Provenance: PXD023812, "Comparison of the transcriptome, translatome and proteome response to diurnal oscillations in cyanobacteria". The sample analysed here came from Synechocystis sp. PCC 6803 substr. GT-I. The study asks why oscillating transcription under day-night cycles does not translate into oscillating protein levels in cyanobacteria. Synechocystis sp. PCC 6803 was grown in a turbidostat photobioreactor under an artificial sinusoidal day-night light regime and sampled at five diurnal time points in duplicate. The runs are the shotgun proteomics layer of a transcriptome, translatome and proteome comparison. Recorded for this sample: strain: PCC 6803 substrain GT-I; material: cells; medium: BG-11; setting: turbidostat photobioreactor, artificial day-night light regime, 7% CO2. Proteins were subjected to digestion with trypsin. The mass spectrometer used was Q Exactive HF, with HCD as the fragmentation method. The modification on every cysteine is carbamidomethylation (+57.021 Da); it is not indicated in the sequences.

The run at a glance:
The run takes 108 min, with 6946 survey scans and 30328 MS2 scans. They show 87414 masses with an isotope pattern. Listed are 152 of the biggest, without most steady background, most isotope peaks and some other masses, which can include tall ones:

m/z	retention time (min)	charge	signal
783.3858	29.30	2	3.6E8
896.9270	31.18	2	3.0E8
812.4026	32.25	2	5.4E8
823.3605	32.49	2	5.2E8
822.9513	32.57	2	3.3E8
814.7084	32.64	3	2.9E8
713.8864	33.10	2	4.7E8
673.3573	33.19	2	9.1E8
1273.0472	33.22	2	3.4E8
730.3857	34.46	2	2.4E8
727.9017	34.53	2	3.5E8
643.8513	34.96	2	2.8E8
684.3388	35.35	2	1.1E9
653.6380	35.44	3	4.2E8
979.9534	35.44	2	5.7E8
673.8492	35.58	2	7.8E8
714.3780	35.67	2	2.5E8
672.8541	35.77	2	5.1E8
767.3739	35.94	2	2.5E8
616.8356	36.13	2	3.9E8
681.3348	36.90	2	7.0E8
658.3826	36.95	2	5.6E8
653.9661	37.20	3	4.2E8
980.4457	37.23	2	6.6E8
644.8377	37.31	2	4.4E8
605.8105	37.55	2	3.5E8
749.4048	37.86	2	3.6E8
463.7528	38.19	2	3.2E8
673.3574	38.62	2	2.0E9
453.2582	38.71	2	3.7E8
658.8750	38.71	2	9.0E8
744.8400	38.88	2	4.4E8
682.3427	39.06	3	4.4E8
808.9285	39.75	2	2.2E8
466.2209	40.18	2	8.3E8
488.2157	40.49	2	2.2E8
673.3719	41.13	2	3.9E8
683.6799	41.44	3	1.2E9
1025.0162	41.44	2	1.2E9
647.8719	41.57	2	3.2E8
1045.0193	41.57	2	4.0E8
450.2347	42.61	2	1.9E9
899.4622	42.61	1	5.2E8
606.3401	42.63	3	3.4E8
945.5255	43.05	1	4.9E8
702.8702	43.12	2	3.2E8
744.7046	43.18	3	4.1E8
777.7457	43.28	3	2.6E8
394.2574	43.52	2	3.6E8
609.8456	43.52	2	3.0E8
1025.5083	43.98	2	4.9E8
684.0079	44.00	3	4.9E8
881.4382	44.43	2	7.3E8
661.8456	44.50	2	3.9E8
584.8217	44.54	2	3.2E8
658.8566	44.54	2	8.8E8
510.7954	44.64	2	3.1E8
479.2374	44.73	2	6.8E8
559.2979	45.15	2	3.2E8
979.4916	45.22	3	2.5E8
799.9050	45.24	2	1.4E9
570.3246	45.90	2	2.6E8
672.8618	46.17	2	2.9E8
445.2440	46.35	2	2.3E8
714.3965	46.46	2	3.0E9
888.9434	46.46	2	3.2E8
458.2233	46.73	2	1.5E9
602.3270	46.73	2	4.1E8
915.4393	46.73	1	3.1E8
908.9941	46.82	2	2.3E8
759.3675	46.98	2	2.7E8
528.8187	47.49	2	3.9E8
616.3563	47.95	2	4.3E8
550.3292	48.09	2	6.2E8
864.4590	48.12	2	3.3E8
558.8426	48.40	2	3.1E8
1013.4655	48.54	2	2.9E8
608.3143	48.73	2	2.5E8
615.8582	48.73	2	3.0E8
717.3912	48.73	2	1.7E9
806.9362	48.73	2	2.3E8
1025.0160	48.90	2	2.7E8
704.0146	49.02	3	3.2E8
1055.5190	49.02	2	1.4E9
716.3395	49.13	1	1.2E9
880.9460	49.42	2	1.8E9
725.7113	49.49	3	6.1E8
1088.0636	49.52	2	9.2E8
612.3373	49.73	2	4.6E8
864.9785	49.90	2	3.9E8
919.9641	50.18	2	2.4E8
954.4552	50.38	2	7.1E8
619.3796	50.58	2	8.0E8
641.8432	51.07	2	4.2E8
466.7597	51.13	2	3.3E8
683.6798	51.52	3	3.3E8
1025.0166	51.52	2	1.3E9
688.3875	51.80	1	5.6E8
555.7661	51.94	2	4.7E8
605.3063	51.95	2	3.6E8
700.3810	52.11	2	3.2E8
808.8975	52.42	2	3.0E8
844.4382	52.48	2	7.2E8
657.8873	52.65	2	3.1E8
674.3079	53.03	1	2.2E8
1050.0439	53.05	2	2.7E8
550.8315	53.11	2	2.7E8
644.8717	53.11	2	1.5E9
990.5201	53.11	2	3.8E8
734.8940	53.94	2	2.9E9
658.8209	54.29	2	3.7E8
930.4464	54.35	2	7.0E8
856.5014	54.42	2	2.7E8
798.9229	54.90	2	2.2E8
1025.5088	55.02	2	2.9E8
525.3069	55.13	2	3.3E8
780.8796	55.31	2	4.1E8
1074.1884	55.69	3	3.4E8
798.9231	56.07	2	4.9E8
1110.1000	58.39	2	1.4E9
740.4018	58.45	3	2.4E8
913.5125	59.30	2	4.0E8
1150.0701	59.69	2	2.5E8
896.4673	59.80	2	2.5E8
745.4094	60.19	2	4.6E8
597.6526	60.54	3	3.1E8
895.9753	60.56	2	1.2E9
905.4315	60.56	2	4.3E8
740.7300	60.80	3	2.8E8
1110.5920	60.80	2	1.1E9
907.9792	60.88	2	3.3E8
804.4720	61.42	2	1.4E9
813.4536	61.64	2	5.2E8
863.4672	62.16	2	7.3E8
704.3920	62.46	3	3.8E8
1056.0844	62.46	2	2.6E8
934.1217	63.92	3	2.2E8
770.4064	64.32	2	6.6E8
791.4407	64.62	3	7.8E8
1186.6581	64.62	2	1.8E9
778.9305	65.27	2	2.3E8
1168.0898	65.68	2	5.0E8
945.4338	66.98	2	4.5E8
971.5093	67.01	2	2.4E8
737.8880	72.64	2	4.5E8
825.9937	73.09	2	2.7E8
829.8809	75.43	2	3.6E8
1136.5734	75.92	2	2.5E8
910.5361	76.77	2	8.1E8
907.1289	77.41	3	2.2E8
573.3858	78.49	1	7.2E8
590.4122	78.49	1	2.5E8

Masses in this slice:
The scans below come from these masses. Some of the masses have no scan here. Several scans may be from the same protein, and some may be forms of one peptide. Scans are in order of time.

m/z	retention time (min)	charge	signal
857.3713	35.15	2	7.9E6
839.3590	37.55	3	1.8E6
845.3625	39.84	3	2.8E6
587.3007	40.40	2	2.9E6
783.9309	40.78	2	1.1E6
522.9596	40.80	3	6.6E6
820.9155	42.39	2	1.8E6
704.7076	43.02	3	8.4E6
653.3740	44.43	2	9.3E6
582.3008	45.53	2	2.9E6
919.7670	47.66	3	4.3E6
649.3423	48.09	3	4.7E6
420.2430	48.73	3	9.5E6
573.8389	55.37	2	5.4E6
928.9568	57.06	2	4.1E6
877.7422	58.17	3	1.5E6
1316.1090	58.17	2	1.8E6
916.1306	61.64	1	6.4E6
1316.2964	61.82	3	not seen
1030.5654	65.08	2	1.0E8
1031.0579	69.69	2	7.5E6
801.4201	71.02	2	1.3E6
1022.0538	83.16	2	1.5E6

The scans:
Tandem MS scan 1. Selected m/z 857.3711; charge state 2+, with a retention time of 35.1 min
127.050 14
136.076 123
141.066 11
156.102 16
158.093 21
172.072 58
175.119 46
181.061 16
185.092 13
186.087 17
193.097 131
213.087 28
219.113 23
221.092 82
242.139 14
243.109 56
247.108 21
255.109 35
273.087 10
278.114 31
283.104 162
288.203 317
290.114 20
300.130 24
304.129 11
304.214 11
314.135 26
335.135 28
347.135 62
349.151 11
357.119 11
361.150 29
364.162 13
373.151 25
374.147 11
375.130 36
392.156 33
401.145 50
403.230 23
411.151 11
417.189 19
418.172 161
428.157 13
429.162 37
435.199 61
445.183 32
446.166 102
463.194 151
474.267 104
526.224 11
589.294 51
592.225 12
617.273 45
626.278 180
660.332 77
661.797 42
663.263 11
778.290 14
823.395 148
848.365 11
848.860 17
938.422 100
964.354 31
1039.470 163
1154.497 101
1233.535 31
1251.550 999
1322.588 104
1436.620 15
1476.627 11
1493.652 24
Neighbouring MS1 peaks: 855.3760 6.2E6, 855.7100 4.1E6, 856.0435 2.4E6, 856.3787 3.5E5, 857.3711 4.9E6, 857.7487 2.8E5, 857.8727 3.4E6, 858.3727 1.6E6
Rank 1: GYGNAPDTDYADADLR
P(correct): 99%
Protein: L-glutamate gamma-semialdehyde dehydrogenase (putA, P74275)
Fragment assignments: 175.119 y1, 288.203 y2, 403.230 y3, 474.267 y4, 589.294 y5, 660.332 y6, 823.395 y7, 938.422 y8, 1039.470 y9, 1154.497 y10, 1251.550 y11, 626.278 y11++, 1322.588 y12, 661.797 y12++, 1436.620 y13, 1493.652 y14, 221.092 b2, 278.114 b3, 392.156 b4, 463.194 b5, 158.093 y1-NH3, 1233.535 y11-H2O, 617.273 y11-H2O++, 1476.627 y14-NH3, 374.147 b4-H2O, 375.130 b4-NH3, 445.183 b5-H2O, 446.166 b5-NH3, 193.097 a2, 364.162 a4, 435.199 a5, 848.365 precursor-H2O++, 848.860 precursor-NH3++, 172.072 GN internal, 185.092 PD-CO internal, 186.087 NA internal, 213.087 PD internal, 243.109 GNA internal, 314.135 PDT internal, 335.135 YGN internal, 429.162 PDTD internal, 592.225 PDTDY internal, 663.263 PDTDYA internal, 136.076 imm Y

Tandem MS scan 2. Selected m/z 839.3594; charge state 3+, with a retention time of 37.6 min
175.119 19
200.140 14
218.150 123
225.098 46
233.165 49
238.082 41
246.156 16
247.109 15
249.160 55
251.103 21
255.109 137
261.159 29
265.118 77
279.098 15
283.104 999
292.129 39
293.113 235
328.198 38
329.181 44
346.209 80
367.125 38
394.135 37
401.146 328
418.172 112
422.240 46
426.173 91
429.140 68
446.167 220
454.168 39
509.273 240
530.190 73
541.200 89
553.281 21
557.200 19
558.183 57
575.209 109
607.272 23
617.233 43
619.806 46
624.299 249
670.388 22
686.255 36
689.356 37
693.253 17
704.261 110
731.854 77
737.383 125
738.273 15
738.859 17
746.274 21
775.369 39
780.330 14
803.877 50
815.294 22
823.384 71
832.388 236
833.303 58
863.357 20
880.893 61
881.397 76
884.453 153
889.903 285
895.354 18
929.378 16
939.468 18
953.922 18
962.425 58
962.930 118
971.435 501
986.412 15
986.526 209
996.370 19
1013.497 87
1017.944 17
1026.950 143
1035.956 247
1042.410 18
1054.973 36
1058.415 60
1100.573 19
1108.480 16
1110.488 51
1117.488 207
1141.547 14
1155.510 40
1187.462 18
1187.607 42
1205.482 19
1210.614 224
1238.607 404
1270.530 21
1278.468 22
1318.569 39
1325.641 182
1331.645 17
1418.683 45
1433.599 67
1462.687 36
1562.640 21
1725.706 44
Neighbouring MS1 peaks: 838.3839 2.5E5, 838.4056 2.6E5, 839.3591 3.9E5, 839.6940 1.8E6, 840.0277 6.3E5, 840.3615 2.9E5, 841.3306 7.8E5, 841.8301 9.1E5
Rank 1: N(-nh3)GQYEYDGGSHSPQEFIDYQAK
P(correct): 60%
Also possible: NGQ(-nh3)YEYDGGSHSPQEFIDYQAK, 15%
Localization is not certain.
Protein: Enolase (eno, P77972), if the peptide is right
Fragment assignments (first sequence): 218.150 y2, 346.209 y3, 509.273 y4, 624.299 y5, 737.383 y6, 884.453 y7, 1013.497 y8, 1141.547 y9, 1238.607 y10, 619.806 y10++, 1325.641 y11, 1462.687 y12, 731.854 y12++, 775.369 y13++, 803.877 y14++, 832.388 y15++, 889.903 y16++, 971.435 y17++, 1035.956 y18++, 1117.488 y19++, 283.104 b3, 446.167 b4, 575.209 b5, 738.273 b6, 1278.468 b12, 200.140 y2-H2O, 328.198 y3-H2O, 329.181 y3-NH3, 607.272 y5-NH3, 823.384 y15-H2O++, 880.893 y16-H2O++, 881.397 y16-NH3++, 962.425 y17-H2O++, 962.930 y17-NH3++, 1026.950 y18-H2O++, 1108.480 y19-H2O++, 429.140 b4-NH3, 557.200 b5-H2O, 558.183 b5-NH3, 255.109 a3, 418.172 a4, 225.098 SH internal, 233.165 FI-CO internal, 251.103 YD-CO internal, 261.159 FI internal, 265.118 YE-CO internal, 279.098 YD internal, 292.129 QY internal, 293.113 YE internal

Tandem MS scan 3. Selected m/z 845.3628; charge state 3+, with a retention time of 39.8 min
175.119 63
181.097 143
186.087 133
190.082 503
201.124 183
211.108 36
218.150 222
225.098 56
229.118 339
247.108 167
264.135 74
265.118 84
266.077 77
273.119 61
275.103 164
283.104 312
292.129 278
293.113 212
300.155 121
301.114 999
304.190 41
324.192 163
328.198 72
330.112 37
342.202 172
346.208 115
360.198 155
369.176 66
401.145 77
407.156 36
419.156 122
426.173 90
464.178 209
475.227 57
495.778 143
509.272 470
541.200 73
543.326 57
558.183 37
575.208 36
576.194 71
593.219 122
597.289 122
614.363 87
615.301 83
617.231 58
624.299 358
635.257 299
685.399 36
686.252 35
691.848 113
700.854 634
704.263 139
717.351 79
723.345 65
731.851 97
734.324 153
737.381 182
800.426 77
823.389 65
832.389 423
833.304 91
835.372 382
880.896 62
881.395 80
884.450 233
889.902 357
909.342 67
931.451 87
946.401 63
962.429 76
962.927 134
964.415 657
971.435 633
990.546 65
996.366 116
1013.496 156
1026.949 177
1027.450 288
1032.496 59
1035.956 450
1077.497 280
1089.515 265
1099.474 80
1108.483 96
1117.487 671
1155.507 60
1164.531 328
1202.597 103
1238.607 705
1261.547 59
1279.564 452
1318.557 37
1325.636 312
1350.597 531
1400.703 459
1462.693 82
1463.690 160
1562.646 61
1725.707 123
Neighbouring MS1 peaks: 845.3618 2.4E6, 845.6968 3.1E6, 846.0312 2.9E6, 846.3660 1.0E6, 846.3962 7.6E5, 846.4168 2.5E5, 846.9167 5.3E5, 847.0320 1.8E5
Rank 1: N(deam)GQYEYDGGSHSPQEFIDYQAK
P(correct): 95%
Protein: Enolase (eno, P77972)
Fragment assignments: 218.150 y2, 346.208 y3, 509.272 y4, 624.299 y5, 737.381 y6, 884.450 y7, 1013.496 y8, 1238.607 y10, 1325.636 y11, 1462.693 y12, 731.851 y12++, 832.389 y15++, 889.902 y16++, 971.435 y17++, 1035.956 y18++, 1117.487 y19++, 301.114 b3, 464.178 b4, 593.219 b5, 201.124 y2-NH3, 328.198 y3-H2O, 723.345 y12-NH3++, 823.389 y15-H2O++, 880.896 y16-H2O++, 881.395 y16-NH3++, 962.429 y17-H2O++, 962.927 y17-NH3++, 1026.949 y18-H2O++, 1027.450 y18-NH3++, 1108.483 y19-H2O++, 283.104 b3-H2O, 575.208 b5-H2O, 576.194 b5-NH3, 273.119 a3, 186.087 GQ internal, 225.098 SH internal, 229.118 ID internal, 264.135 QY-CO internal, 265.118 YE-CO internal, 275.103 YE-H2O internal, 292.129 QY internal, 293.113 YE internal, 407.156 DYQ internal

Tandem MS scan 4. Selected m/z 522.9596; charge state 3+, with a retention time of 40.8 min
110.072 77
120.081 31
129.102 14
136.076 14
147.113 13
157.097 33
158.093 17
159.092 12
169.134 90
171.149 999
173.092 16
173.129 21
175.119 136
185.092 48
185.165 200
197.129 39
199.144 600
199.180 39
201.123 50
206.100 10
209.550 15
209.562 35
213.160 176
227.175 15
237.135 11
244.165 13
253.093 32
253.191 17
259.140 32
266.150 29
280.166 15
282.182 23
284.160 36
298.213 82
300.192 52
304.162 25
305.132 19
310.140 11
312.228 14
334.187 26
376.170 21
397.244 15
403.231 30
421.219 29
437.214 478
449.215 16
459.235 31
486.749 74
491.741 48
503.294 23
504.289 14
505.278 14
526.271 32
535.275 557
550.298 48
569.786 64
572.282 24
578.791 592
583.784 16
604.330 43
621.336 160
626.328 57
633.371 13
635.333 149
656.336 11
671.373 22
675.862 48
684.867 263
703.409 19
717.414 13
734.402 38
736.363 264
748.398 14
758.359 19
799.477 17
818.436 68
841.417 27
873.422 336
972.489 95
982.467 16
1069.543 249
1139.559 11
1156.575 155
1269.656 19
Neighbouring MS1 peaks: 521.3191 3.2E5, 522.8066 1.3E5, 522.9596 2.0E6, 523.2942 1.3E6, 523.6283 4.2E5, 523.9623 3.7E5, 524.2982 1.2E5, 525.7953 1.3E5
Rank 1: VVVLSPVHDAFVER
P(correct): 99%
Protein: L-glutamate gamma-semialdehyde dehydrogenase (putA, P74275)
Fragment assignments: 175.119 y1, 304.162 y2, 403.231 y3, 550.298 y4, 621.336 y5, 736.363 y6, 873.422 y7, 437.214 y7++, 972.489 y8, 486.749 y8++, 1069.543 y9, 535.275 y9++, 1156.575 y10, 578.791 y10++, 1269.656 y11, 635.333 y11++, 684.867 y12++, 734.402 y13++, 199.144 b2, 298.213 b3, 158.093 y1-NH3, 526.271 y9-H2O++, 569.786 y10-H2O++, 626.328 y11-H2O++, 675.862 y12-H2O++, 171.149 a2, 157.097 SP-CO internal, 169.134 PV-CO internal, 173.129 LS-CO internal, 185.092 SP internal, 185.165 VL-CO internal, 197.129 PV internal, 201.123 LS internal, 213.160 VL internal, 237.135 VH internal, 253.093 HD internal, 266.150 SPV-H2O internal, 282.182 VLS-H2O internal, 284.160 SPV internal, 300.192 VLS internal, 312.228 VVL internal, 334.187 PVH internal, 397.244 VLSP internal, 421.219 SPVH internal, 449.215 PVHD internal, 110.072 imm H, 120.081 imm F

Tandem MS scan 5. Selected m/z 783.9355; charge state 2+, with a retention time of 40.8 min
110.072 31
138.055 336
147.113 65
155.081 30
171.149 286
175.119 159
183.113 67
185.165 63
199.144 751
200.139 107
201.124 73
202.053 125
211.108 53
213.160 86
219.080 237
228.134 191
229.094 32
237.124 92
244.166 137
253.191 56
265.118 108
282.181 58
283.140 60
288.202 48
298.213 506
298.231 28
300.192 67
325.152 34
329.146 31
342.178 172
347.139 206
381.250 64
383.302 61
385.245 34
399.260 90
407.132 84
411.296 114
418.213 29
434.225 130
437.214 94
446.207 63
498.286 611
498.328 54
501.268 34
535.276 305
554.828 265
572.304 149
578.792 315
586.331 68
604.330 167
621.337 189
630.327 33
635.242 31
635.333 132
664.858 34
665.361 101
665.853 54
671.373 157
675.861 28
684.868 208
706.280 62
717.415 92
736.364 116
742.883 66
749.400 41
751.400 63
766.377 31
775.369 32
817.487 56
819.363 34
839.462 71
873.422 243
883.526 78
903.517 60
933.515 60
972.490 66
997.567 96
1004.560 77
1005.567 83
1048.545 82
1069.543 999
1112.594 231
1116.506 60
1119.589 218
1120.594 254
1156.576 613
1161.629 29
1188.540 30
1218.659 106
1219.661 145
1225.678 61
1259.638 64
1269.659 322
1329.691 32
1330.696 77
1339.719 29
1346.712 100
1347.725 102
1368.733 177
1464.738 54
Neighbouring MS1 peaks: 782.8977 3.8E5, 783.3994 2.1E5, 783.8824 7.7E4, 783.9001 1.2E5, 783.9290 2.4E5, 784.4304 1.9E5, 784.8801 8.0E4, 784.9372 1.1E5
Same neutral mass as scan 4, in a different charge state and at about the same time. Recurring here: scan 4's y8, y9, y9++, y10, y10++, y11, y11++ and y12++.
Rank 1: VVVLSPVHDAFVER
P(correct): 99%
Protein: L-glutamate gamma-semialdehyde dehydrogenase (putA, P74275)
Fragment assignments: 175.119 y1, 621.337 y5, 736.364 y6, 873.422 y7, 437.214 y7++, 972.490 y8, 1069.543 y9, 535.276 y9++, 1156.576 y10, 578.792 y10++, 1269.659 y11, 635.333 y11++, 1368.733 y12, 684.868 y12++, 199.144 b2, 298.213 b3, 411.296 b4, 498.328 b5, 675.861 y12-H2O++, 171.149 a2, 383.302 a4, 183.113 LS-H2O internal, 185.165 VL-CO internal, 201.124 LS internal, 213.160 VL internal, 282.181 VLS-H2O internal, 300.192 VLS internal, 399.260 VVLS internal, 110.072 imm H
Likely also present: AM(ox)QVDTSVLGLSAEK, 2+, precursor 782.90. Ions: 147.113 y1, 219.080 b2, 347.139 b3, 434.225 y4, 446.207 b4, 604.330 y6, 717.415 y7, 903.517 y9, 1004.560 y10, 1119.589 y11, 1218.659 y12, 1346.712 y13

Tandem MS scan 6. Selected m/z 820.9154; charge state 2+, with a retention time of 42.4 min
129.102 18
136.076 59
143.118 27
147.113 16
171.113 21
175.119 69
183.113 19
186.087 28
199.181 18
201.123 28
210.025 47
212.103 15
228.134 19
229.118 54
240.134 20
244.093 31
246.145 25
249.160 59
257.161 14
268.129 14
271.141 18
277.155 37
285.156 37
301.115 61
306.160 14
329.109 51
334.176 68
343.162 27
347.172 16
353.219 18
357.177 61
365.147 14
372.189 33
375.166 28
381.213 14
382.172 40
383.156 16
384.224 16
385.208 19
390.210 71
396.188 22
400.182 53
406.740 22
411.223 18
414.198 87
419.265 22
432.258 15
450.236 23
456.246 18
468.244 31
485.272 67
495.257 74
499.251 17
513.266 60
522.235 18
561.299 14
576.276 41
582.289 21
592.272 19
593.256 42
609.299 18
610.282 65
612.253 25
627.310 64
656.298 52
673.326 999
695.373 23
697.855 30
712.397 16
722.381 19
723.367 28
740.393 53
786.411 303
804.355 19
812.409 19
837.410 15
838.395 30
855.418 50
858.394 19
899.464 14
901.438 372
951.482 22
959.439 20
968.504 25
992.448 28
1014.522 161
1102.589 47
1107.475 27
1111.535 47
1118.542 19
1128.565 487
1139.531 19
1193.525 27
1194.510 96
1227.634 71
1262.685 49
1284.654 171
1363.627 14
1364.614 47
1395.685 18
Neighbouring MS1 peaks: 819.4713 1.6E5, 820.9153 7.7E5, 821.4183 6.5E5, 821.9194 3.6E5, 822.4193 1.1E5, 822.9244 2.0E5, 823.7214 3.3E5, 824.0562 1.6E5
Rank 1: LDQGVNLDIPGETNR
P(correct): 99%
Protein: L-glutamate gamma-semialdehyde dehydrogenase (putA, P74275)
Fragment assignments: 175.119 y1, 390.210 y3, 576.276 y5, 673.326 y6, 786.411 y7, 901.438 y8, 1014.522 y9, 1128.565 y10, 1227.634 y11, 1284.654 y12, 229.118 b2, 357.177 b3, 414.198 b4, 513.266 b5, 627.310 b6, 740.393 b7, 855.418 b8, 968.504 b9, 656.298 y6-NH3, 499.251 y9-NH3++, 1111.535 y10-NH3, 1395.685 y13-NH3, 697.855 y13-H2O++, 396.188 b4-H2O, 495.257 b5-H2O, 609.299 b6-H2O, 610.282 b6-NH3, 722.381 b7-H2O, 723.367 b7-NH3, 837.410 b8-H2O, 838.395 b8-NH3, 951.482 b9-NH3, 201.123 a2, 485.272 a5, 712.397 a7, 812.409 precursor-NH3++, 186.087 QG internal, 228.134 NL internal, 244.093 DQ internal, 271.141 GVN internal, 285.156 QGV internal, 301.115 DQG internal, 343.162 NLD internal, 384.224 GVNL internal, 400.182 DQGV internal, 456.246 NLDI internal

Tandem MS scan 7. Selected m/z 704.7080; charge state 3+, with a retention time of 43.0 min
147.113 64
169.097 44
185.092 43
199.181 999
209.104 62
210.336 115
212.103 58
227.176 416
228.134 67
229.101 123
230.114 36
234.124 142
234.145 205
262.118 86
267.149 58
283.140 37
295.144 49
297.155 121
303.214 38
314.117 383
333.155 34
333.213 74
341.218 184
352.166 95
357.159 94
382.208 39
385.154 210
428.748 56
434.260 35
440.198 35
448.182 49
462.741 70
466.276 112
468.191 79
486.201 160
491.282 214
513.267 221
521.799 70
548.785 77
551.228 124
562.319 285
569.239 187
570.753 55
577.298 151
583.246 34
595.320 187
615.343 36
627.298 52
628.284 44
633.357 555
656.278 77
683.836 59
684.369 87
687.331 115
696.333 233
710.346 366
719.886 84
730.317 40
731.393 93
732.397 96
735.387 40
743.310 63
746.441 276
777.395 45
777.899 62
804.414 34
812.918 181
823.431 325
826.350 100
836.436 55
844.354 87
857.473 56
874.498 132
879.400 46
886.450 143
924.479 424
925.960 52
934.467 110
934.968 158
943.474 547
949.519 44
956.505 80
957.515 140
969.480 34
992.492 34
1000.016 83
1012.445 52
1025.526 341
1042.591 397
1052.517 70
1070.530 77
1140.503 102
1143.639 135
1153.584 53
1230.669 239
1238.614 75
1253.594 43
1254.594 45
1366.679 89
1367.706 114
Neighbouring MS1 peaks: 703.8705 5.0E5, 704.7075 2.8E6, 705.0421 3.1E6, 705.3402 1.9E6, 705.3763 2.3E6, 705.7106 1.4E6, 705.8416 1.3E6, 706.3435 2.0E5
Rank 1: LLNFADAHSTPAQIAAGTVSK
P(correct): 99%
Protein: L-glutamate gamma-semialdehyde dehydrogenase (putA, P74275)
Fragment assignments: 147.113 y1, 234.145 y2, 333.213 y3, 434.260 y4, 491.282 y5, 562.319 y6, 633.357 y7, 746.441 y8, 874.498 y9, 1042.591 y11, 521.799 y11++, 1143.639 y12, 1230.669 y13, 684.369 y14++, 719.886 y15++, 777.395 y16++, 812.918 y17++, 886.450 y18++, 943.474 y19++, 1000.016 y20++, 227.176 b2, 341.218 b3, 969.480 b9, 1070.530 b10, 1238.614 b12, 1366.679 b13, 683.836 b13++, 615.343 y7-H2O, 857.473 y9-NH3, 428.748 y9-H2O++, 934.467 y19-H2O++, 934.968 y19-NH3++, 1052.517 b10-H2O, 199.181 a2, 169.097 PA internal, 209.104 AH internal, 212.103 AGT-H2O internal, 228.134 LN internal, 230.114 AGT internal, 234.124 NF-CO internal, 262.118 NF internal, 297.155 PAQ internal, 333.155 NFA internal, 448.182 NFAD internal, 777.899 y16++ isotope

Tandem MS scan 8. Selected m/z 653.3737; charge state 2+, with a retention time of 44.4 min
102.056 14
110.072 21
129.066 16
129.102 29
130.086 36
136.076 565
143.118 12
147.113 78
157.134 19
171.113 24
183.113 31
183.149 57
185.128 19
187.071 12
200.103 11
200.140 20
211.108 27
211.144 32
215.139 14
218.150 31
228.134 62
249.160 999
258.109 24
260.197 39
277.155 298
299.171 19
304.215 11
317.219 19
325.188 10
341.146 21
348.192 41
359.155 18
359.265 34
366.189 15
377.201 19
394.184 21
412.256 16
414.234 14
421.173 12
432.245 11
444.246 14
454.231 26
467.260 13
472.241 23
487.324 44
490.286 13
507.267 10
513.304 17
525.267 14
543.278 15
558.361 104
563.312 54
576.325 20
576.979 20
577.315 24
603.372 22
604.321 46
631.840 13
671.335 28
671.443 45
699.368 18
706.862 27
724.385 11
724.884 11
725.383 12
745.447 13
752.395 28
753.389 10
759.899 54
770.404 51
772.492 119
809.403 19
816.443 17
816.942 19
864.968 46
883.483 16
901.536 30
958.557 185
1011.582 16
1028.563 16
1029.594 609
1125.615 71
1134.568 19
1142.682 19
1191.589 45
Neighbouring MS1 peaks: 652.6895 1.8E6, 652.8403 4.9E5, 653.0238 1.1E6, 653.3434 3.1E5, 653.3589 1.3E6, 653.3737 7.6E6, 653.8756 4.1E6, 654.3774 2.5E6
Rank 1: YIAGETIAQVIK
P(correct): 99%
Protein: L-glutamate gamma-semialdehyde dehydrogenase (putA, P74275)
Fragment assignments: 147.113 y1, 260.197 y2, 359.265 y3, 487.324 y4, 558.361 y5, 671.443 y6, 772.492 y7, 901.536 y8, 958.557 y9, 1029.594 y10, 1142.682 y11, 277.155 b2, 348.192 b3, 129.102 y1-H2O, 130.086 y1-NH3, 1011.582 y10-H2O, 249.160 a2, 129.066 AG internal, 157.134 IA-CO internal, 185.128 IA internal, 187.071 GE internal, 200.103 AQ internal, 215.139 TI internal, 258.109 AGE internal, 299.171 AQV internal, 359.155 AGET internal, 412.256 IAQV internal, 414.234 TIAQ internal, 102.056 imm E, 136.076 imm Y
Likely also present: INPLAGQHPPADSLLDVAK, 3+, precursor 652.69. Ions: 218.150 y2, 228.134 b2, 317.219 y3, 325.188 b3, 432.245 y4, 745.447 y7, 1028.563 y10, 1125.615 y11

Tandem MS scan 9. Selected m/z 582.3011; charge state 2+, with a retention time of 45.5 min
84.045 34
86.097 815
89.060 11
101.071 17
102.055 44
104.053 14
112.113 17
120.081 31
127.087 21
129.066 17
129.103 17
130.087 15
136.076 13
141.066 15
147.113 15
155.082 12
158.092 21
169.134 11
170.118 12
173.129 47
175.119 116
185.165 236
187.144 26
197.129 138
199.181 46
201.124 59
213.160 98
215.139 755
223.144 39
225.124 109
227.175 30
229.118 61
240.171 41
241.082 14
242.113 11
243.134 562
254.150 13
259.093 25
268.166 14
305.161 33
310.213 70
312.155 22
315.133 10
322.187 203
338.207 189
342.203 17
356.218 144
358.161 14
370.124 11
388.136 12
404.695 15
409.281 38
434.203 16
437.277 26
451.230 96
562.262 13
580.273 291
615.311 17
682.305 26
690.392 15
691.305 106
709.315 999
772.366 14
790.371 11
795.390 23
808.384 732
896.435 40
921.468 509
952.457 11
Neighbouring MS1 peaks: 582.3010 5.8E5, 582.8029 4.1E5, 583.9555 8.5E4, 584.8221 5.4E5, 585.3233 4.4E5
Rank 1: ELLVEEEFR
P(correct): 99%
Protein: L-glutamate gamma-semialdehyde dehydrogenase (putA, P74275)
Fragment assignments: 175.119 y1, 322.187 y2, 451.230 y3, 580.273 y4, 709.315 y5, 808.384 y6, 404.695 y6++, 921.468 y7, 243.134 b2, 356.218 b3, 158.092 y1-NH3, 305.161 y2-NH3, 434.203 y3-NH3, 562.262 y4-H2O, 691.305 y5-H2O, 790.371 y6-H2O, 225.124 b2-H2O, 338.207 b3-H2O, 437.277 b4-H2O, 102.055 a1, 215.139 a2, 185.165 LV-CO internal, 199.181 LL-CO internal, 201.124 VE-CO internal, 213.160 LV internal, 227.175 LL internal, 229.118 VE internal, 241.082 EE-H2O internal, 259.093 EE internal, 342.203 LVE internal, 358.161 VEE internal, 370.124 EEE-H2O internal, 388.136 EEE internal, 84.045 imm E-H2O, 86.097 imm L/I, 120.081 imm F

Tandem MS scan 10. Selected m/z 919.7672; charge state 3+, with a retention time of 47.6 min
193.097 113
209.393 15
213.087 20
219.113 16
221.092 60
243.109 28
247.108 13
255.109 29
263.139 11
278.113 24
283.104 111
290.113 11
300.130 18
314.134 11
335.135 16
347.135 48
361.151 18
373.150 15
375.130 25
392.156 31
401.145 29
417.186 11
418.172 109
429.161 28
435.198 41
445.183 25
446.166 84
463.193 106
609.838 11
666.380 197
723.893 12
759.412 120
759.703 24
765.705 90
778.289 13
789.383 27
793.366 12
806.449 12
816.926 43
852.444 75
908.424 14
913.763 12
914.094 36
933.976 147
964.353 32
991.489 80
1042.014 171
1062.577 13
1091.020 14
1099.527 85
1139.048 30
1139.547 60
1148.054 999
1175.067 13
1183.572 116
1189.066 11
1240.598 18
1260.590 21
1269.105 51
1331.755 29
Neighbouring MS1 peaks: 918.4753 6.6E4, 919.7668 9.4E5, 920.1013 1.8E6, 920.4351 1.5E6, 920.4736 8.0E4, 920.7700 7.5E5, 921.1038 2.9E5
Compared with scan 1, the neutral mass is about 1043.55 Da heavier. Shared peaks include that scan's b2, b3, b4 and b5. Moved by the same mass, divided by the ion's charge: that scan's y2 to 1331.755 (y11 here), y11++ to 1148.054 (y20++ here), y12++ to 1183.572 (y21++ here).
Rank 1: GYGNAPDTDYADADLRQQAFQALTR
P(correct): 99%
Protein: L-glutamate gamma-semialdehyde dehydrogenase (putA, P74275)
Fragment assignments: 806.449 y7, 1062.577 y9, 609.838 y10++, 1331.755 y11, 666.380 y11++, 723.893 y12++, 759.412 y13++, 816.926 y14++, 852.444 y15++, 933.976 y16++, 991.489 y17++, 1042.014 y18++, 1099.527 y19++, 1148.054 y20++, 1183.572 y21++, 1240.598 y22++, 1269.105 y23++, 221.092 b2, 278.113 b3, 392.156 b4, 463.193 b5, 1091.020 y19-NH3++, 1139.048 y20-H2O++, 1139.547 y20-NH3++, 1175.067 y21-NH3++, 1260.590 y23-NH3++, 375.130 b4-NH3, 445.183 b5-H2O, 446.166 b5-NH3, 193.097 a2, 435.198 a5, 913.763 precursor-H2O+++, 914.094 precursor-NH3+++, 213.087 PD internal, 219.113 AF internal, 243.109 GNA internal, 314.134 PDT internal, 335.135 YGN internal, 429.161 PDTD internal

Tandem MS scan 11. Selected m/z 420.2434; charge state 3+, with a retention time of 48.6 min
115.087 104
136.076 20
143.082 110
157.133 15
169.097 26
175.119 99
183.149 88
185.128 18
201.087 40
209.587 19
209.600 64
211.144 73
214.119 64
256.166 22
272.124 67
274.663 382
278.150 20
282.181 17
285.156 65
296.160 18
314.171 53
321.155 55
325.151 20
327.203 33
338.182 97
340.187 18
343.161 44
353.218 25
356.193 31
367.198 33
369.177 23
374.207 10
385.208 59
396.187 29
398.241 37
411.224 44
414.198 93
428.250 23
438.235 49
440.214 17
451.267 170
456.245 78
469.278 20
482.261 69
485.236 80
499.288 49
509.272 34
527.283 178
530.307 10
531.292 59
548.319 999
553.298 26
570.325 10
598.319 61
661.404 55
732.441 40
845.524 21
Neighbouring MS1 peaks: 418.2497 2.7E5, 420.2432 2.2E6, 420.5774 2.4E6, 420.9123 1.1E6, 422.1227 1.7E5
Rank 1: AAAAELAIPLYR
P(correct): 99%
Protein: Enolase (eno, P77972)
Fragment assignments: 175.119 y1, 338.182 y2, 451.267 y3, 548.319 y4, 274.663 y4++, 661.404 y5, 732.441 y6, 845.524 y7, 143.082 b2, 214.119 b3, 285.156 b4, 414.198 b5, 527.283 b6, 598.319 b7, 321.155 y2-NH3, 530.307 y4-H2O, 531.292 y4-NH3, 396.187 b5-H2O, 509.272 b6-H2O, 115.087 a2, 499.288 a6, 570.325 a7, 157.133 LA-CO internal, 183.149 IP-CO internal, 185.128 LA internal, 201.087 AE internal, 211.144 IP internal, 272.124 AAE internal, 282.181 AIP internal, 296.160 AEL-H2O internal, 314.171 AEL internal, 343.161 AAAE internal, 374.207 PLY internal, 385.208 AAEL internal, 136.076 imm Y

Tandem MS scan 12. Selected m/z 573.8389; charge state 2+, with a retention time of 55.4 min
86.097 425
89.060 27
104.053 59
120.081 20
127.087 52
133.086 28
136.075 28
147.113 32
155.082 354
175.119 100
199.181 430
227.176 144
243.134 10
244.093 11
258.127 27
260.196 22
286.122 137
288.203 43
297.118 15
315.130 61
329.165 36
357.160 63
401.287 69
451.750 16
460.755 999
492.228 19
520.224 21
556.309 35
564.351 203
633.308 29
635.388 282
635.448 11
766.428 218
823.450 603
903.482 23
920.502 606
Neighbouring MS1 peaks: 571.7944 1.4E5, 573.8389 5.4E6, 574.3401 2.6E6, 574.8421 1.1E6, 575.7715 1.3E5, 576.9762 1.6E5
Rank 1: LLPGMAYLIR
P(correct): 99%
Protein: L-glutamate gamma-semialdehyde dehydrogenase (putA, P74275)
Fragment assignments: 175.119 y1, 288.203 y2, 401.287 y3, 564.351 y4, 635.388 y5, 766.428 y6, 823.450 y7, 920.502 y8, 460.755 y8++, 227.176 b2, 903.482 y8-NH3, 199.181 a2, 127.087 PG-CO internal, 155.082 PG internal, 286.122 PGM internal, 357.160 PGMA internal, 520.224 PGMAY internal, 633.308 PGMAYL internal, 86.097 imm L/I, 104.053 imm M, 136.075 imm Y

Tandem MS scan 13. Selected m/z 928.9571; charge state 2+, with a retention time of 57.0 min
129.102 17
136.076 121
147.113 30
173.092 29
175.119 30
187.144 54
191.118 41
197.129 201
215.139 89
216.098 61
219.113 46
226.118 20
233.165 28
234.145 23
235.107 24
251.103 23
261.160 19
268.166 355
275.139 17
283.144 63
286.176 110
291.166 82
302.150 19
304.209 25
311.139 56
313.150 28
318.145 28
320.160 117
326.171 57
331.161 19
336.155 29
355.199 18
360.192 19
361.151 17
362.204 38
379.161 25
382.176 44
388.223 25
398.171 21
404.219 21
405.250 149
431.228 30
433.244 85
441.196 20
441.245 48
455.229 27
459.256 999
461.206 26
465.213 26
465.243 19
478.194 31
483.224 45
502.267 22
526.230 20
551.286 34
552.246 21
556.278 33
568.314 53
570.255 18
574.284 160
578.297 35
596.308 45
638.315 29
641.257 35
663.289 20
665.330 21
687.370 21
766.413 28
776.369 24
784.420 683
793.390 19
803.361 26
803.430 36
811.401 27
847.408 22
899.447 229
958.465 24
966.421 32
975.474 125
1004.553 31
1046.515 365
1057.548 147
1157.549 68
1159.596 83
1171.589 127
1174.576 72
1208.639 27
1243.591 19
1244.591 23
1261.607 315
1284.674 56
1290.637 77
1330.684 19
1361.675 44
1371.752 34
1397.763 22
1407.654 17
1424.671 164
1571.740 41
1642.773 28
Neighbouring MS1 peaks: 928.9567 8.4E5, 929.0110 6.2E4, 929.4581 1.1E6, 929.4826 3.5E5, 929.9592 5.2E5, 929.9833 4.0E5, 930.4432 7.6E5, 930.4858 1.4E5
Rank 1: LTAFYSQFDPLDPAGSK
P(correct): 99%
Protein: L-glutamate gamma-semialdehyde dehydrogenase (putA, P74275)
Fragment assignments: 147.113 y1, 234.145 y2, 291.166 y3, 362.204 y4, 459.256 y5, 574.284 y6, 687.370 y7, 784.420 y8, 899.447 y9, 1046.515 y10, 1174.576 y11, 1261.607 y12, 1424.671 y13, 1571.740 y14, 1642.773 y15, 215.139 b2, 286.176 b3, 433.244 b4, 596.308 b5, 811.401 b7, 958.465 b8, 129.102 y1-H2O, 441.245 y5-H2O, 556.278 y6-H2O, 766.413 y8-H2O, 1157.549 y11-NH3, 1243.591 y12-H2O, 1407.654 y13-NH3, 197.129 b2-H2O, 268.166 b3-H2O, 578.297 b5-H2O, 665.330 b6-H2O, 793.390 b7-H2O, 187.144 a2, 405.250 a4, 568.314 a5, 173.092 TA internal, 191.118 AF-CO internal, 216.098 SQ internal, 219.113 AF internal, 226.118 PAG internal, 251.103 YS internal, 283.144 FY-CO internal, 302.150 TAF-H2O internal, 311.139 FY internal, 313.150 PAGS internal, 320.160 TAF internal, 326.171 DPL internal, 361.151 YSQ-H2O internal, 379.161 YSQ internal, 382.176 AFY internal, 398.171 FYS internal, 441.196 DPLD internal, 478.194 SQFD internal, 483.224 TAFY internal, 526.230 FYSQ internal, 551.286 PLDPAG internal, 136.076 imm Y, 1244.591 y12-H2O isotope

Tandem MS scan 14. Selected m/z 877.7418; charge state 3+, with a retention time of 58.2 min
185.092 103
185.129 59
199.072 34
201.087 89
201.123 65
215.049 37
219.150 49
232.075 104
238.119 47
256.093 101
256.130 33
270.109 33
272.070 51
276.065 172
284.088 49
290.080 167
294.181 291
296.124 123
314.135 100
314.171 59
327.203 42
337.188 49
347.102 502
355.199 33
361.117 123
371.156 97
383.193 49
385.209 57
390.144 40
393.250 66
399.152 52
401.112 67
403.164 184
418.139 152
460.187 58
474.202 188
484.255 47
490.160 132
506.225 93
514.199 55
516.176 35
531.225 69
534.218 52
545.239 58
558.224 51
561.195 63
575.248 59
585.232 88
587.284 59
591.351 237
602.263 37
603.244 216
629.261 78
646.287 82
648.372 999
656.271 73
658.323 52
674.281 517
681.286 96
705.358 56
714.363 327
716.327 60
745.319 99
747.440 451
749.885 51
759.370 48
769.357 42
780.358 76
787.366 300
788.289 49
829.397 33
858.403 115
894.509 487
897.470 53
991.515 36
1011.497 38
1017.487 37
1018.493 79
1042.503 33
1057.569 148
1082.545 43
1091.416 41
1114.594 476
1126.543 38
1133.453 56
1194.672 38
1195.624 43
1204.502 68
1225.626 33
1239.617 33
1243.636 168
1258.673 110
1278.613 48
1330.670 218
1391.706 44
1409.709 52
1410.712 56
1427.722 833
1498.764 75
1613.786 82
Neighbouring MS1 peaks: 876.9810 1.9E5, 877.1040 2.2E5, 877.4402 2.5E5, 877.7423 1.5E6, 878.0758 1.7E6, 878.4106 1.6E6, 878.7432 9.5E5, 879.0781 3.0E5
Rank 1: AECELAIACDAPSEGYFVGPTVFK
P(correct): 99%
Protein: L-glutamate gamma-semialdehyde dehydrogenase (putA, P74275)
Fragment assignments: 294.181 y2, 393.250 y3, 591.351 y5, 648.372 y6, 747.440 y7, 894.509 y8, 1057.569 y9, 1114.594 y10, 1243.636 y11, 1330.670 y12, 1427.722 y13, 714.363 y13++, 1498.764 y14, 749.885 y14++, 1613.786 y15, 201.087 b2, 361.117 b3, 490.160 b4, 603.244 b5, 674.281 b6, 787.366 b7, 858.403 b8, 1133.453 b10, 1204.502 b11, 1225.626 y11-H2O, 1409.709 y13-H2O, 705.358 y13-H2O++, 585.232 b5-H2O, 656.271 b6-H2O, 769.357 b7-H2O, 575.248 a5, 646.287 a6, 759.370 a7, 185.092 PS internal, 185.129 LA internal, 201.123 TV internal, 232.075 AC internal, 238.119 APS-H2O internal, 256.130 APS internal, 272.070 EC-H2O internal, 276.065 CD internal, 290.080 EC internal, 296.124 PSE-H2O internal, 314.135 PSE internal, 314.171 ELA internal, 347.102 ACD internal, 355.199 VGPT internal, 371.156 DAPS internal, 403.164 CEL internal, 418.139 ACDA internal, 460.187 IACD internal, 474.202 CELA internal, 534.218 PSEGY internal, 681.286 PSEGYF internal, 1410.712 y13-H2O isotope

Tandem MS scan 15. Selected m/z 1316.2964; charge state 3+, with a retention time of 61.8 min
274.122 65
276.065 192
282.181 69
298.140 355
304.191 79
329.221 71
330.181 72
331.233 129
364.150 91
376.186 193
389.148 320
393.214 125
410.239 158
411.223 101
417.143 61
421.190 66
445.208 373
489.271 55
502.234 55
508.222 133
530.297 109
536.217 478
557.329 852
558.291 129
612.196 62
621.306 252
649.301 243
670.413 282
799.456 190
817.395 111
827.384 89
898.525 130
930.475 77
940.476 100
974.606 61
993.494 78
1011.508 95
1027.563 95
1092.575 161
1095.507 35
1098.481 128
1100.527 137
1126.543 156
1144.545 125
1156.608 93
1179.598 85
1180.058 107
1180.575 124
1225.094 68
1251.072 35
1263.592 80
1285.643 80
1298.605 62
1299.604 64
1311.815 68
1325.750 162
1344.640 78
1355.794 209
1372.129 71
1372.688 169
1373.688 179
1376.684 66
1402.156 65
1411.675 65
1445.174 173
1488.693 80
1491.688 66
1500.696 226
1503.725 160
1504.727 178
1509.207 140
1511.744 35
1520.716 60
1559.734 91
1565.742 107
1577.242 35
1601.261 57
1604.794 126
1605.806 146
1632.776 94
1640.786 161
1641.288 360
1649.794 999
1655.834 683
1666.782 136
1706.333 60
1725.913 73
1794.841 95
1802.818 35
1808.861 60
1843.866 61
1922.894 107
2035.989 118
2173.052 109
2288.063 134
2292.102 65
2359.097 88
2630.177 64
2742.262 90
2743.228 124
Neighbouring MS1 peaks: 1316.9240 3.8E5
Rank 1: FIDCLPALQSNSEIAN(deam)HLQQYMSEEEVELPEALK
P(correct): 98%
Protein: L-glutamate gamma-semialdehyde dehydrogenase (putA, P74275)
Fragment assignments: 331.233 y3, 557.329 y5, 670.413 y6, 799.456 y7, 898.525 y8, 1027.563 y9, 1156.608 y10, 1285.643 y11, 1372.688 y12, 1503.725 y13, 1666.782 y14, 1794.841 y15, 1922.894 y16, 2035.989 y17, 2173.052 y18, 2288.063 y19, 1144.545 y19++, 2359.097 y20, 1180.058 y20++, 1344.640 y23++, 1445.174 y25++, 1509.207 y26++, 1565.742 y27++, 1601.261 y28++, 1649.794 y29++, 1706.333 y30++, 1843.866 y32++, 376.186 b3, 536.217 b4, 649.301 b5, 817.395 b7, 930.475 b8, 1500.696 y26-NH3++, 1640.786 y29-H2O++, 1641.288 y29-NH3++, 508.222 a4, 621.306 a5, 274.122 CL internal, 276.065 DC internal, 282.181 LPA internal, 298.140 PEA internal, 389.148 IDC internal, 410.239 PALQ internal, 411.223 LPEA internal, 502.234 IDCL internal, 1373.688 y12 isotope, 1504.727 y13 isotope

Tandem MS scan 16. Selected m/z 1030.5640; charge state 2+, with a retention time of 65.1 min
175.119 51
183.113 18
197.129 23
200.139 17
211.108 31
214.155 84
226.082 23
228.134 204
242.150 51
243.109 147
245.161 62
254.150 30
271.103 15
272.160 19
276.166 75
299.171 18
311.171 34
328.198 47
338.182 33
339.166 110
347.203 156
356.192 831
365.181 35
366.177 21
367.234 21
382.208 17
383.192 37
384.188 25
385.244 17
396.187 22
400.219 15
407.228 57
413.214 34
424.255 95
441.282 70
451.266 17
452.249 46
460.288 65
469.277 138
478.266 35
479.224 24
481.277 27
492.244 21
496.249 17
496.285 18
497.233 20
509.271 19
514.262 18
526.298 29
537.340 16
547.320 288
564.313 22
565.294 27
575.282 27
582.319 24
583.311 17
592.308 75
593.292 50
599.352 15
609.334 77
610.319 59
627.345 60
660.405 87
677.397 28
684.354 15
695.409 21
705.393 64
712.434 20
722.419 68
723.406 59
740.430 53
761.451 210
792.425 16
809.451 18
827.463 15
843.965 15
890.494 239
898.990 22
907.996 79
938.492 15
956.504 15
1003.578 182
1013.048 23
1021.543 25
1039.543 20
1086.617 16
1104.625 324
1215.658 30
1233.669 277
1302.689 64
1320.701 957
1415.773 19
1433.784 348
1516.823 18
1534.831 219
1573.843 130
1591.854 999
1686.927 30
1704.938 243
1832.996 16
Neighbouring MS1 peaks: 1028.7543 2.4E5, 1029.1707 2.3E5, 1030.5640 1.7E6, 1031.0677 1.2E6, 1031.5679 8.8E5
Rank 1: LNQIGTLSETLETISLATR
P(correct): 98%
Protein: Enolase (eno, P77972)
Fragment assignments: 175.119 y1, 276.166 y2, 347.203 y3, 460.288 y4, 547.320 y5, 660.405 y6, 761.451 y7, 890.494 y8, 1003.578 y9, 1104.625 y10, 1233.669 y11, 1320.701 y12, 1433.784 y13, 1534.831 y14, 1591.854 y15, 1704.938 y16, 1832.996 y17, 228.134 b2, 356.192 b3, 469.277 b4, 526.298 b5, 627.345 b6, 740.430 b7, 827.463 b8, 956.504 b9, 1086.617 y10-H2O, 1215.658 y11-H2O, 1302.689 y12-H2O, 1415.773 y13-H2O, 1516.823 y14-H2O, 1573.843 y15-H2O, 1686.927 y16-H2O, 843.965 y16-H2O++, 907.996 y17-H2O++, 211.108 b2-NH3, 338.182 b3-H2O, 339.166 b3-NH3, 451.266 b4-H2O, 452.249 b4-NH3, 509.271 b5-NH3, 609.334 b6-H2O, 610.319 b6-NH3, 722.419 b7-H2O, 723.406 b7-NH3, 809.451 b8-H2O, 938.492 b9-H2O, 1039.543 b10-H2O, 200.139 a2, 328.198 a3, 441.282 a4, 599.352 a6, 712.434 a7, 214.155 QI-CO internal, 242.150 QI internal, 243.109 NQ internal, 254.150 IGT-H2O internal, 272.160 IGT internal, 299.171 QIG internal, 385.244 IGTL internal, 400.219 QIGT internal, 413.214 NQIG internal

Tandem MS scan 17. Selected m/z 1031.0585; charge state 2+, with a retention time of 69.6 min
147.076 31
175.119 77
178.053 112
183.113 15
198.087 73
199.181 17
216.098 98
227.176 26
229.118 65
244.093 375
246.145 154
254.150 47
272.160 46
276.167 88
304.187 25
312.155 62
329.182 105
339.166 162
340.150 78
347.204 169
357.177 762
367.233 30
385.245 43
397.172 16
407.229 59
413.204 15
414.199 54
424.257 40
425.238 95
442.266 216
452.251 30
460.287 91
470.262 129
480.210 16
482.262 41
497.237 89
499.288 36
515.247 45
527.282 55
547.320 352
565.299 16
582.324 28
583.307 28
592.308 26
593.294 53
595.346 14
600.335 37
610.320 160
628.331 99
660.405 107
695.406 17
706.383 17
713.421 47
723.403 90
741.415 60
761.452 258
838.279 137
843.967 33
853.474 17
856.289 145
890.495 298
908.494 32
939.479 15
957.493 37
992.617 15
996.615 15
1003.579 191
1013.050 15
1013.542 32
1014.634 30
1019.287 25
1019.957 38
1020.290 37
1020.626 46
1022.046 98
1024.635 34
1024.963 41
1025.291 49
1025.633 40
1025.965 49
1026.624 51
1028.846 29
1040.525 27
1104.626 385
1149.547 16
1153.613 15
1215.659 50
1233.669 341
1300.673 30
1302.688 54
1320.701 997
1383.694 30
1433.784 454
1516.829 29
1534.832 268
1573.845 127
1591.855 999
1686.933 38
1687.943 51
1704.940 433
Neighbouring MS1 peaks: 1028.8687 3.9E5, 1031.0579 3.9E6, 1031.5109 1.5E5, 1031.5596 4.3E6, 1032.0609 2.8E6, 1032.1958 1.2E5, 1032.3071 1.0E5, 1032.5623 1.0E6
Compared with scan 16, this peptide measures about 0.99 Da heavier. The peaks in common include that scan's y9, y10, y11, y12, y13, y14, y15 and y16. Moved by the same mass: that scan's b2 to 229.118, b3 to 357.177, b4 to 470.262, b5 to 527.282, b6 to 628.331.
Rank 1: LN(deam)QIGTLSETLETISLATR
P(correct): 95%
Protein: Enolase (eno, P77972)
Fragment assignments: 175.119 y1, 276.167 y2, 347.204 y3, 460.287 y4, 547.320 y5, 660.405 y6, 761.452 y7, 890.495 y8, 1003.579 y9, 1104.626 y10, 1233.669 y11, 1320.701 y12, 1433.784 y13, 1534.832 y14, 1591.855 y15, 1704.940 y16, 229.118 b2, 357.177 b3, 470.262 b4, 527.282 b5, 628.331 b6, 741.415 b7, 957.493 b9, 1300.673 b12, 1215.659 y11-H2O, 1302.688 y12-H2O, 1516.829 y14-H2O, 1573.845 y15-H2O, 1686.933 y16-H2O, 843.967 y16-H2O++, 908.494 y17-NH3++, 339.166 b3-H2O, 340.150 b3-NH3, 452.251 b4-H2O, 610.320 b6-H2O, 723.403 b7-H2O, 939.479 b9-H2O, 1040.525 b10-H2O, 1153.613 b11-H2O, 1383.694 b13-H2O, 329.182 a3, 442.266 a4, 499.288 a5, 600.335 a6, 713.421 a7, 1022.046 precursor-H2O++, 216.098 N(deam)Q-CO internal, 244.093 N(deam)Q internal, 254.150 IGT-H2O internal, 272.160 IGT internal, 385.245 IGTL internal, 414.199 N(deam)QIG internal, 1687.943 y16-H2O isotope

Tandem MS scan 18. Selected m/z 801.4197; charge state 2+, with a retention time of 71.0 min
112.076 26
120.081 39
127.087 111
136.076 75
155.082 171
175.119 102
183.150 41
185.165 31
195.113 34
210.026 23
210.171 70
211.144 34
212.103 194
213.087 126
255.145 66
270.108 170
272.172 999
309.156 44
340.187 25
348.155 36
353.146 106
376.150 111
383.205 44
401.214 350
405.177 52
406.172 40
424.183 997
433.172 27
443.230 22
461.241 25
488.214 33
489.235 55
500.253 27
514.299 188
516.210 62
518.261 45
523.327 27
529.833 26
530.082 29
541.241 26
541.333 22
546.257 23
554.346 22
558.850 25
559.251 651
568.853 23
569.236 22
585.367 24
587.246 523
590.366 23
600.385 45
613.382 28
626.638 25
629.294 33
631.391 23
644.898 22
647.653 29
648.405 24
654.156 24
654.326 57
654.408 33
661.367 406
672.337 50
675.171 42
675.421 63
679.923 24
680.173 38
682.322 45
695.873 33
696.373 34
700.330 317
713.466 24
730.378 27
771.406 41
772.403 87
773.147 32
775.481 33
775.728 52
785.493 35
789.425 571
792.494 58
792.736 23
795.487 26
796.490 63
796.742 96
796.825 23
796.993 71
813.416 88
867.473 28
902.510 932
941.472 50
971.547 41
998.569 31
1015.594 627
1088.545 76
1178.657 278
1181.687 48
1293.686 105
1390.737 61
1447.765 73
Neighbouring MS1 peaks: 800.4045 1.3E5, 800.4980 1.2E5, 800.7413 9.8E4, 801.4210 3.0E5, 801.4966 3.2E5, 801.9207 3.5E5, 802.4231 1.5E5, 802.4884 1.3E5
Rank 1: (+26)-AGGPDYLLQFLEPR
P(correct): 85%
Protein: L-glutamate gamma-semialdehyde dehydrogenase (putA, P74275)
Fragment assignments: 175.119 y1, 272.172 y2, 401.214 y3, 514.299 y4, 661.367 y5, 789.425 y6, 902.510 y7, 1015.594 y8, 1178.657 y9, 1293.686 y10, 1390.737 y11, 695.873 y11++, 1447.765 y12, 155.082 b2, 212.103 b3, 309.156 b4, 424.183 b5, 587.246 b6, 700.330 b7, 813.416 b8, 941.472 b9, 1088.545 b10, 255.145 y2-NH3, 383.205 y3-H2O, 772.403 y6-NH3, 998.569 y8-NH3, 406.172 b5-H2O, 569.236 b6-H2O, 682.322 b7-H2O, 127.087 a2, 559.251 a6, 672.337 a7, 213.087 PD internal, 270.108 GPD internal, 340.187 LEP internal, 376.150 PDY internal, 433.172 GPDY internal, 489.235 PDYL internal, 518.261 QFLE internal, 730.378 PDYLLQ internal, 120.081 imm F, 136.076 imm Y, 696.373 y11++ isotope

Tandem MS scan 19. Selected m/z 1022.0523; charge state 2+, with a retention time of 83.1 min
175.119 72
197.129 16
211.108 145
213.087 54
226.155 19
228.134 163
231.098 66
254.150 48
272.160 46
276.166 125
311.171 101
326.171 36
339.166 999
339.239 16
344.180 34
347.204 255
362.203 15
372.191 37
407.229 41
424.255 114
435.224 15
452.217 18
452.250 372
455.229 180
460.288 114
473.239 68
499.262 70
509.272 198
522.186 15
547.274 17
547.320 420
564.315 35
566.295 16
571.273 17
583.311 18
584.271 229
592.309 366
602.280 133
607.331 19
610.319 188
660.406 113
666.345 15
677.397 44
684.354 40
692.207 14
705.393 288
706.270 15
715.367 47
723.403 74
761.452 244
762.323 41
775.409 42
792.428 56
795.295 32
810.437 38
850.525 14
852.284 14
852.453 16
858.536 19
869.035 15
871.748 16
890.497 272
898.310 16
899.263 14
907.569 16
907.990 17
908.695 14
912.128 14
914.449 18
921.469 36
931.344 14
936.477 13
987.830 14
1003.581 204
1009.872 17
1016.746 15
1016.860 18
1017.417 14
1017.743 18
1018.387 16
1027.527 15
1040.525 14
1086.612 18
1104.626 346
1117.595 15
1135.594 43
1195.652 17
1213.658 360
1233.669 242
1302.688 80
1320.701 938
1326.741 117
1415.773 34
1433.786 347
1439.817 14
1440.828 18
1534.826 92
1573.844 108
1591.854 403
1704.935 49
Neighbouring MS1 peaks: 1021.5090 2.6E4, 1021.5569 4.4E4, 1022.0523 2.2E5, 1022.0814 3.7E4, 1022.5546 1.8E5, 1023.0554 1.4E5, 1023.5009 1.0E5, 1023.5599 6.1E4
Rank 1: LNQ(-nh3)IGTLSETLETISLATR
P(correct): 40%
Also possible: LN(-nh3)QIGTLSETLETISLATR, 35%
Localization is not certain.
Protein: Enolase (eno, P77972), if the peptide is right
Fragment assignments (first sequence): 175.119 y1, 276.166 y2, 347.204 y3, 460.288 y4, 547.320 y5, 660.406 y6, 761.452 y7, 890.497 y8, 1003.581 y9, 1104.626 y10, 1233.669 y11, 1320.701 y12, 1433.786 y13, 1534.826 y14, 1591.854 y15, 1704.935 y16, 228.134 b2, 339.166 b3, 452.250 b4, 509.272 b5, 610.319 b6, 723.403 b7, 810.437 b8, 1040.525 b10, 1086.612 y10-H2O, 1302.688 y12-H2O, 1415.773 y13-H2O, 1573.844 y15-H2O, 211.108 b2-NH3, 435.224 b4-NH3, 592.309 b6-H2O, 705.393 b7-H2O, 792.428 b8-H2O, 921.469 b9-H2O, 1135.594 b11-H2O, 311.171 a3, 424.255 a4, 213.087 ET-H2O internal, 231.098 ET internal, 254.150 IGT-H2O internal, 272.160 IGT internal, 326.171 ETL-H2O internal, 344.180 ETL internal

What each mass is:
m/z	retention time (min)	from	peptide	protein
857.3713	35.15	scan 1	GYGNAPDTDYADADLR	putA
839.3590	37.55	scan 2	N(-nh3)GQYEYDGGSHSPQEFIDYQAK (uncertain)	eno, if the peptide is right
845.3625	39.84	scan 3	N(deam)GQYEYDGGSHSPQEFIDYQAK	eno
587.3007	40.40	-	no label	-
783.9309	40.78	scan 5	VVVLSPVHDAFVER	putA
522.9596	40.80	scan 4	VVVLSPVHDAFVER	putA
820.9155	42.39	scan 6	LDQGVNLDIPGETNR	putA
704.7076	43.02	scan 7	LLNFADAHSTPAQIAAGTVSK	putA
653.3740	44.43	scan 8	YIAGETIAQVIK	putA
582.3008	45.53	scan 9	ELLVEEEFR	putA
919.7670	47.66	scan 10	GYGNAPDTDYADADLRQQAFQALTR	putA
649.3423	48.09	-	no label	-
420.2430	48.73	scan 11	AAAAELAIPLYR	eno
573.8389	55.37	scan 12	LLPGMAYLIR	putA
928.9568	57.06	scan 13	LTAFYSQFDPLDPAGSK	putA
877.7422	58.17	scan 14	AECELAIACDAPSEGYFVGPTVFK	putA
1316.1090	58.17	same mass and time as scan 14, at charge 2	AECELAIACDAPSEGYFVGPTVFK	putA
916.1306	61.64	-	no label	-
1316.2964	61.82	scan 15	FIDCLPALQSNSEIAN(deam)HLQQYMSEEEVELPEALK	putA
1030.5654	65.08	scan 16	LNQIGTLSETLETISLATR	eno
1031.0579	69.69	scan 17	LN(deam)QIGTLSETLETISLATR	eno
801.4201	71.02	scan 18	(+26)-AGGPDYLLQFLEPR	putA
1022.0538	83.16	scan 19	LNQ(-nh3)IGTLSETLETISLATR (only a guess)	eno, if the peptide is right

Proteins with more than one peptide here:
- Scans 1, 4, 5, 6, 7, 8, 9, 10, 12, 13, 14, 15 and 18: 12 peptides of L-glutamate gamma-semialdehyde dehydrogenase (putA, P74275). These scans cover residues 63-96, 98-118, 127-138, 209-225, 265-273, 419-428, 468-492, 615-629, 789-802, 843-866 and 958-971 of its 990 residues.
- Scans 3, 11, 16 and 17: 3 peptides of Enolase (eno, P77972). These scans cover residues 126-137, 257-278 and 342-360 of its 432 residues. Scans 2 and 19 may belong here too.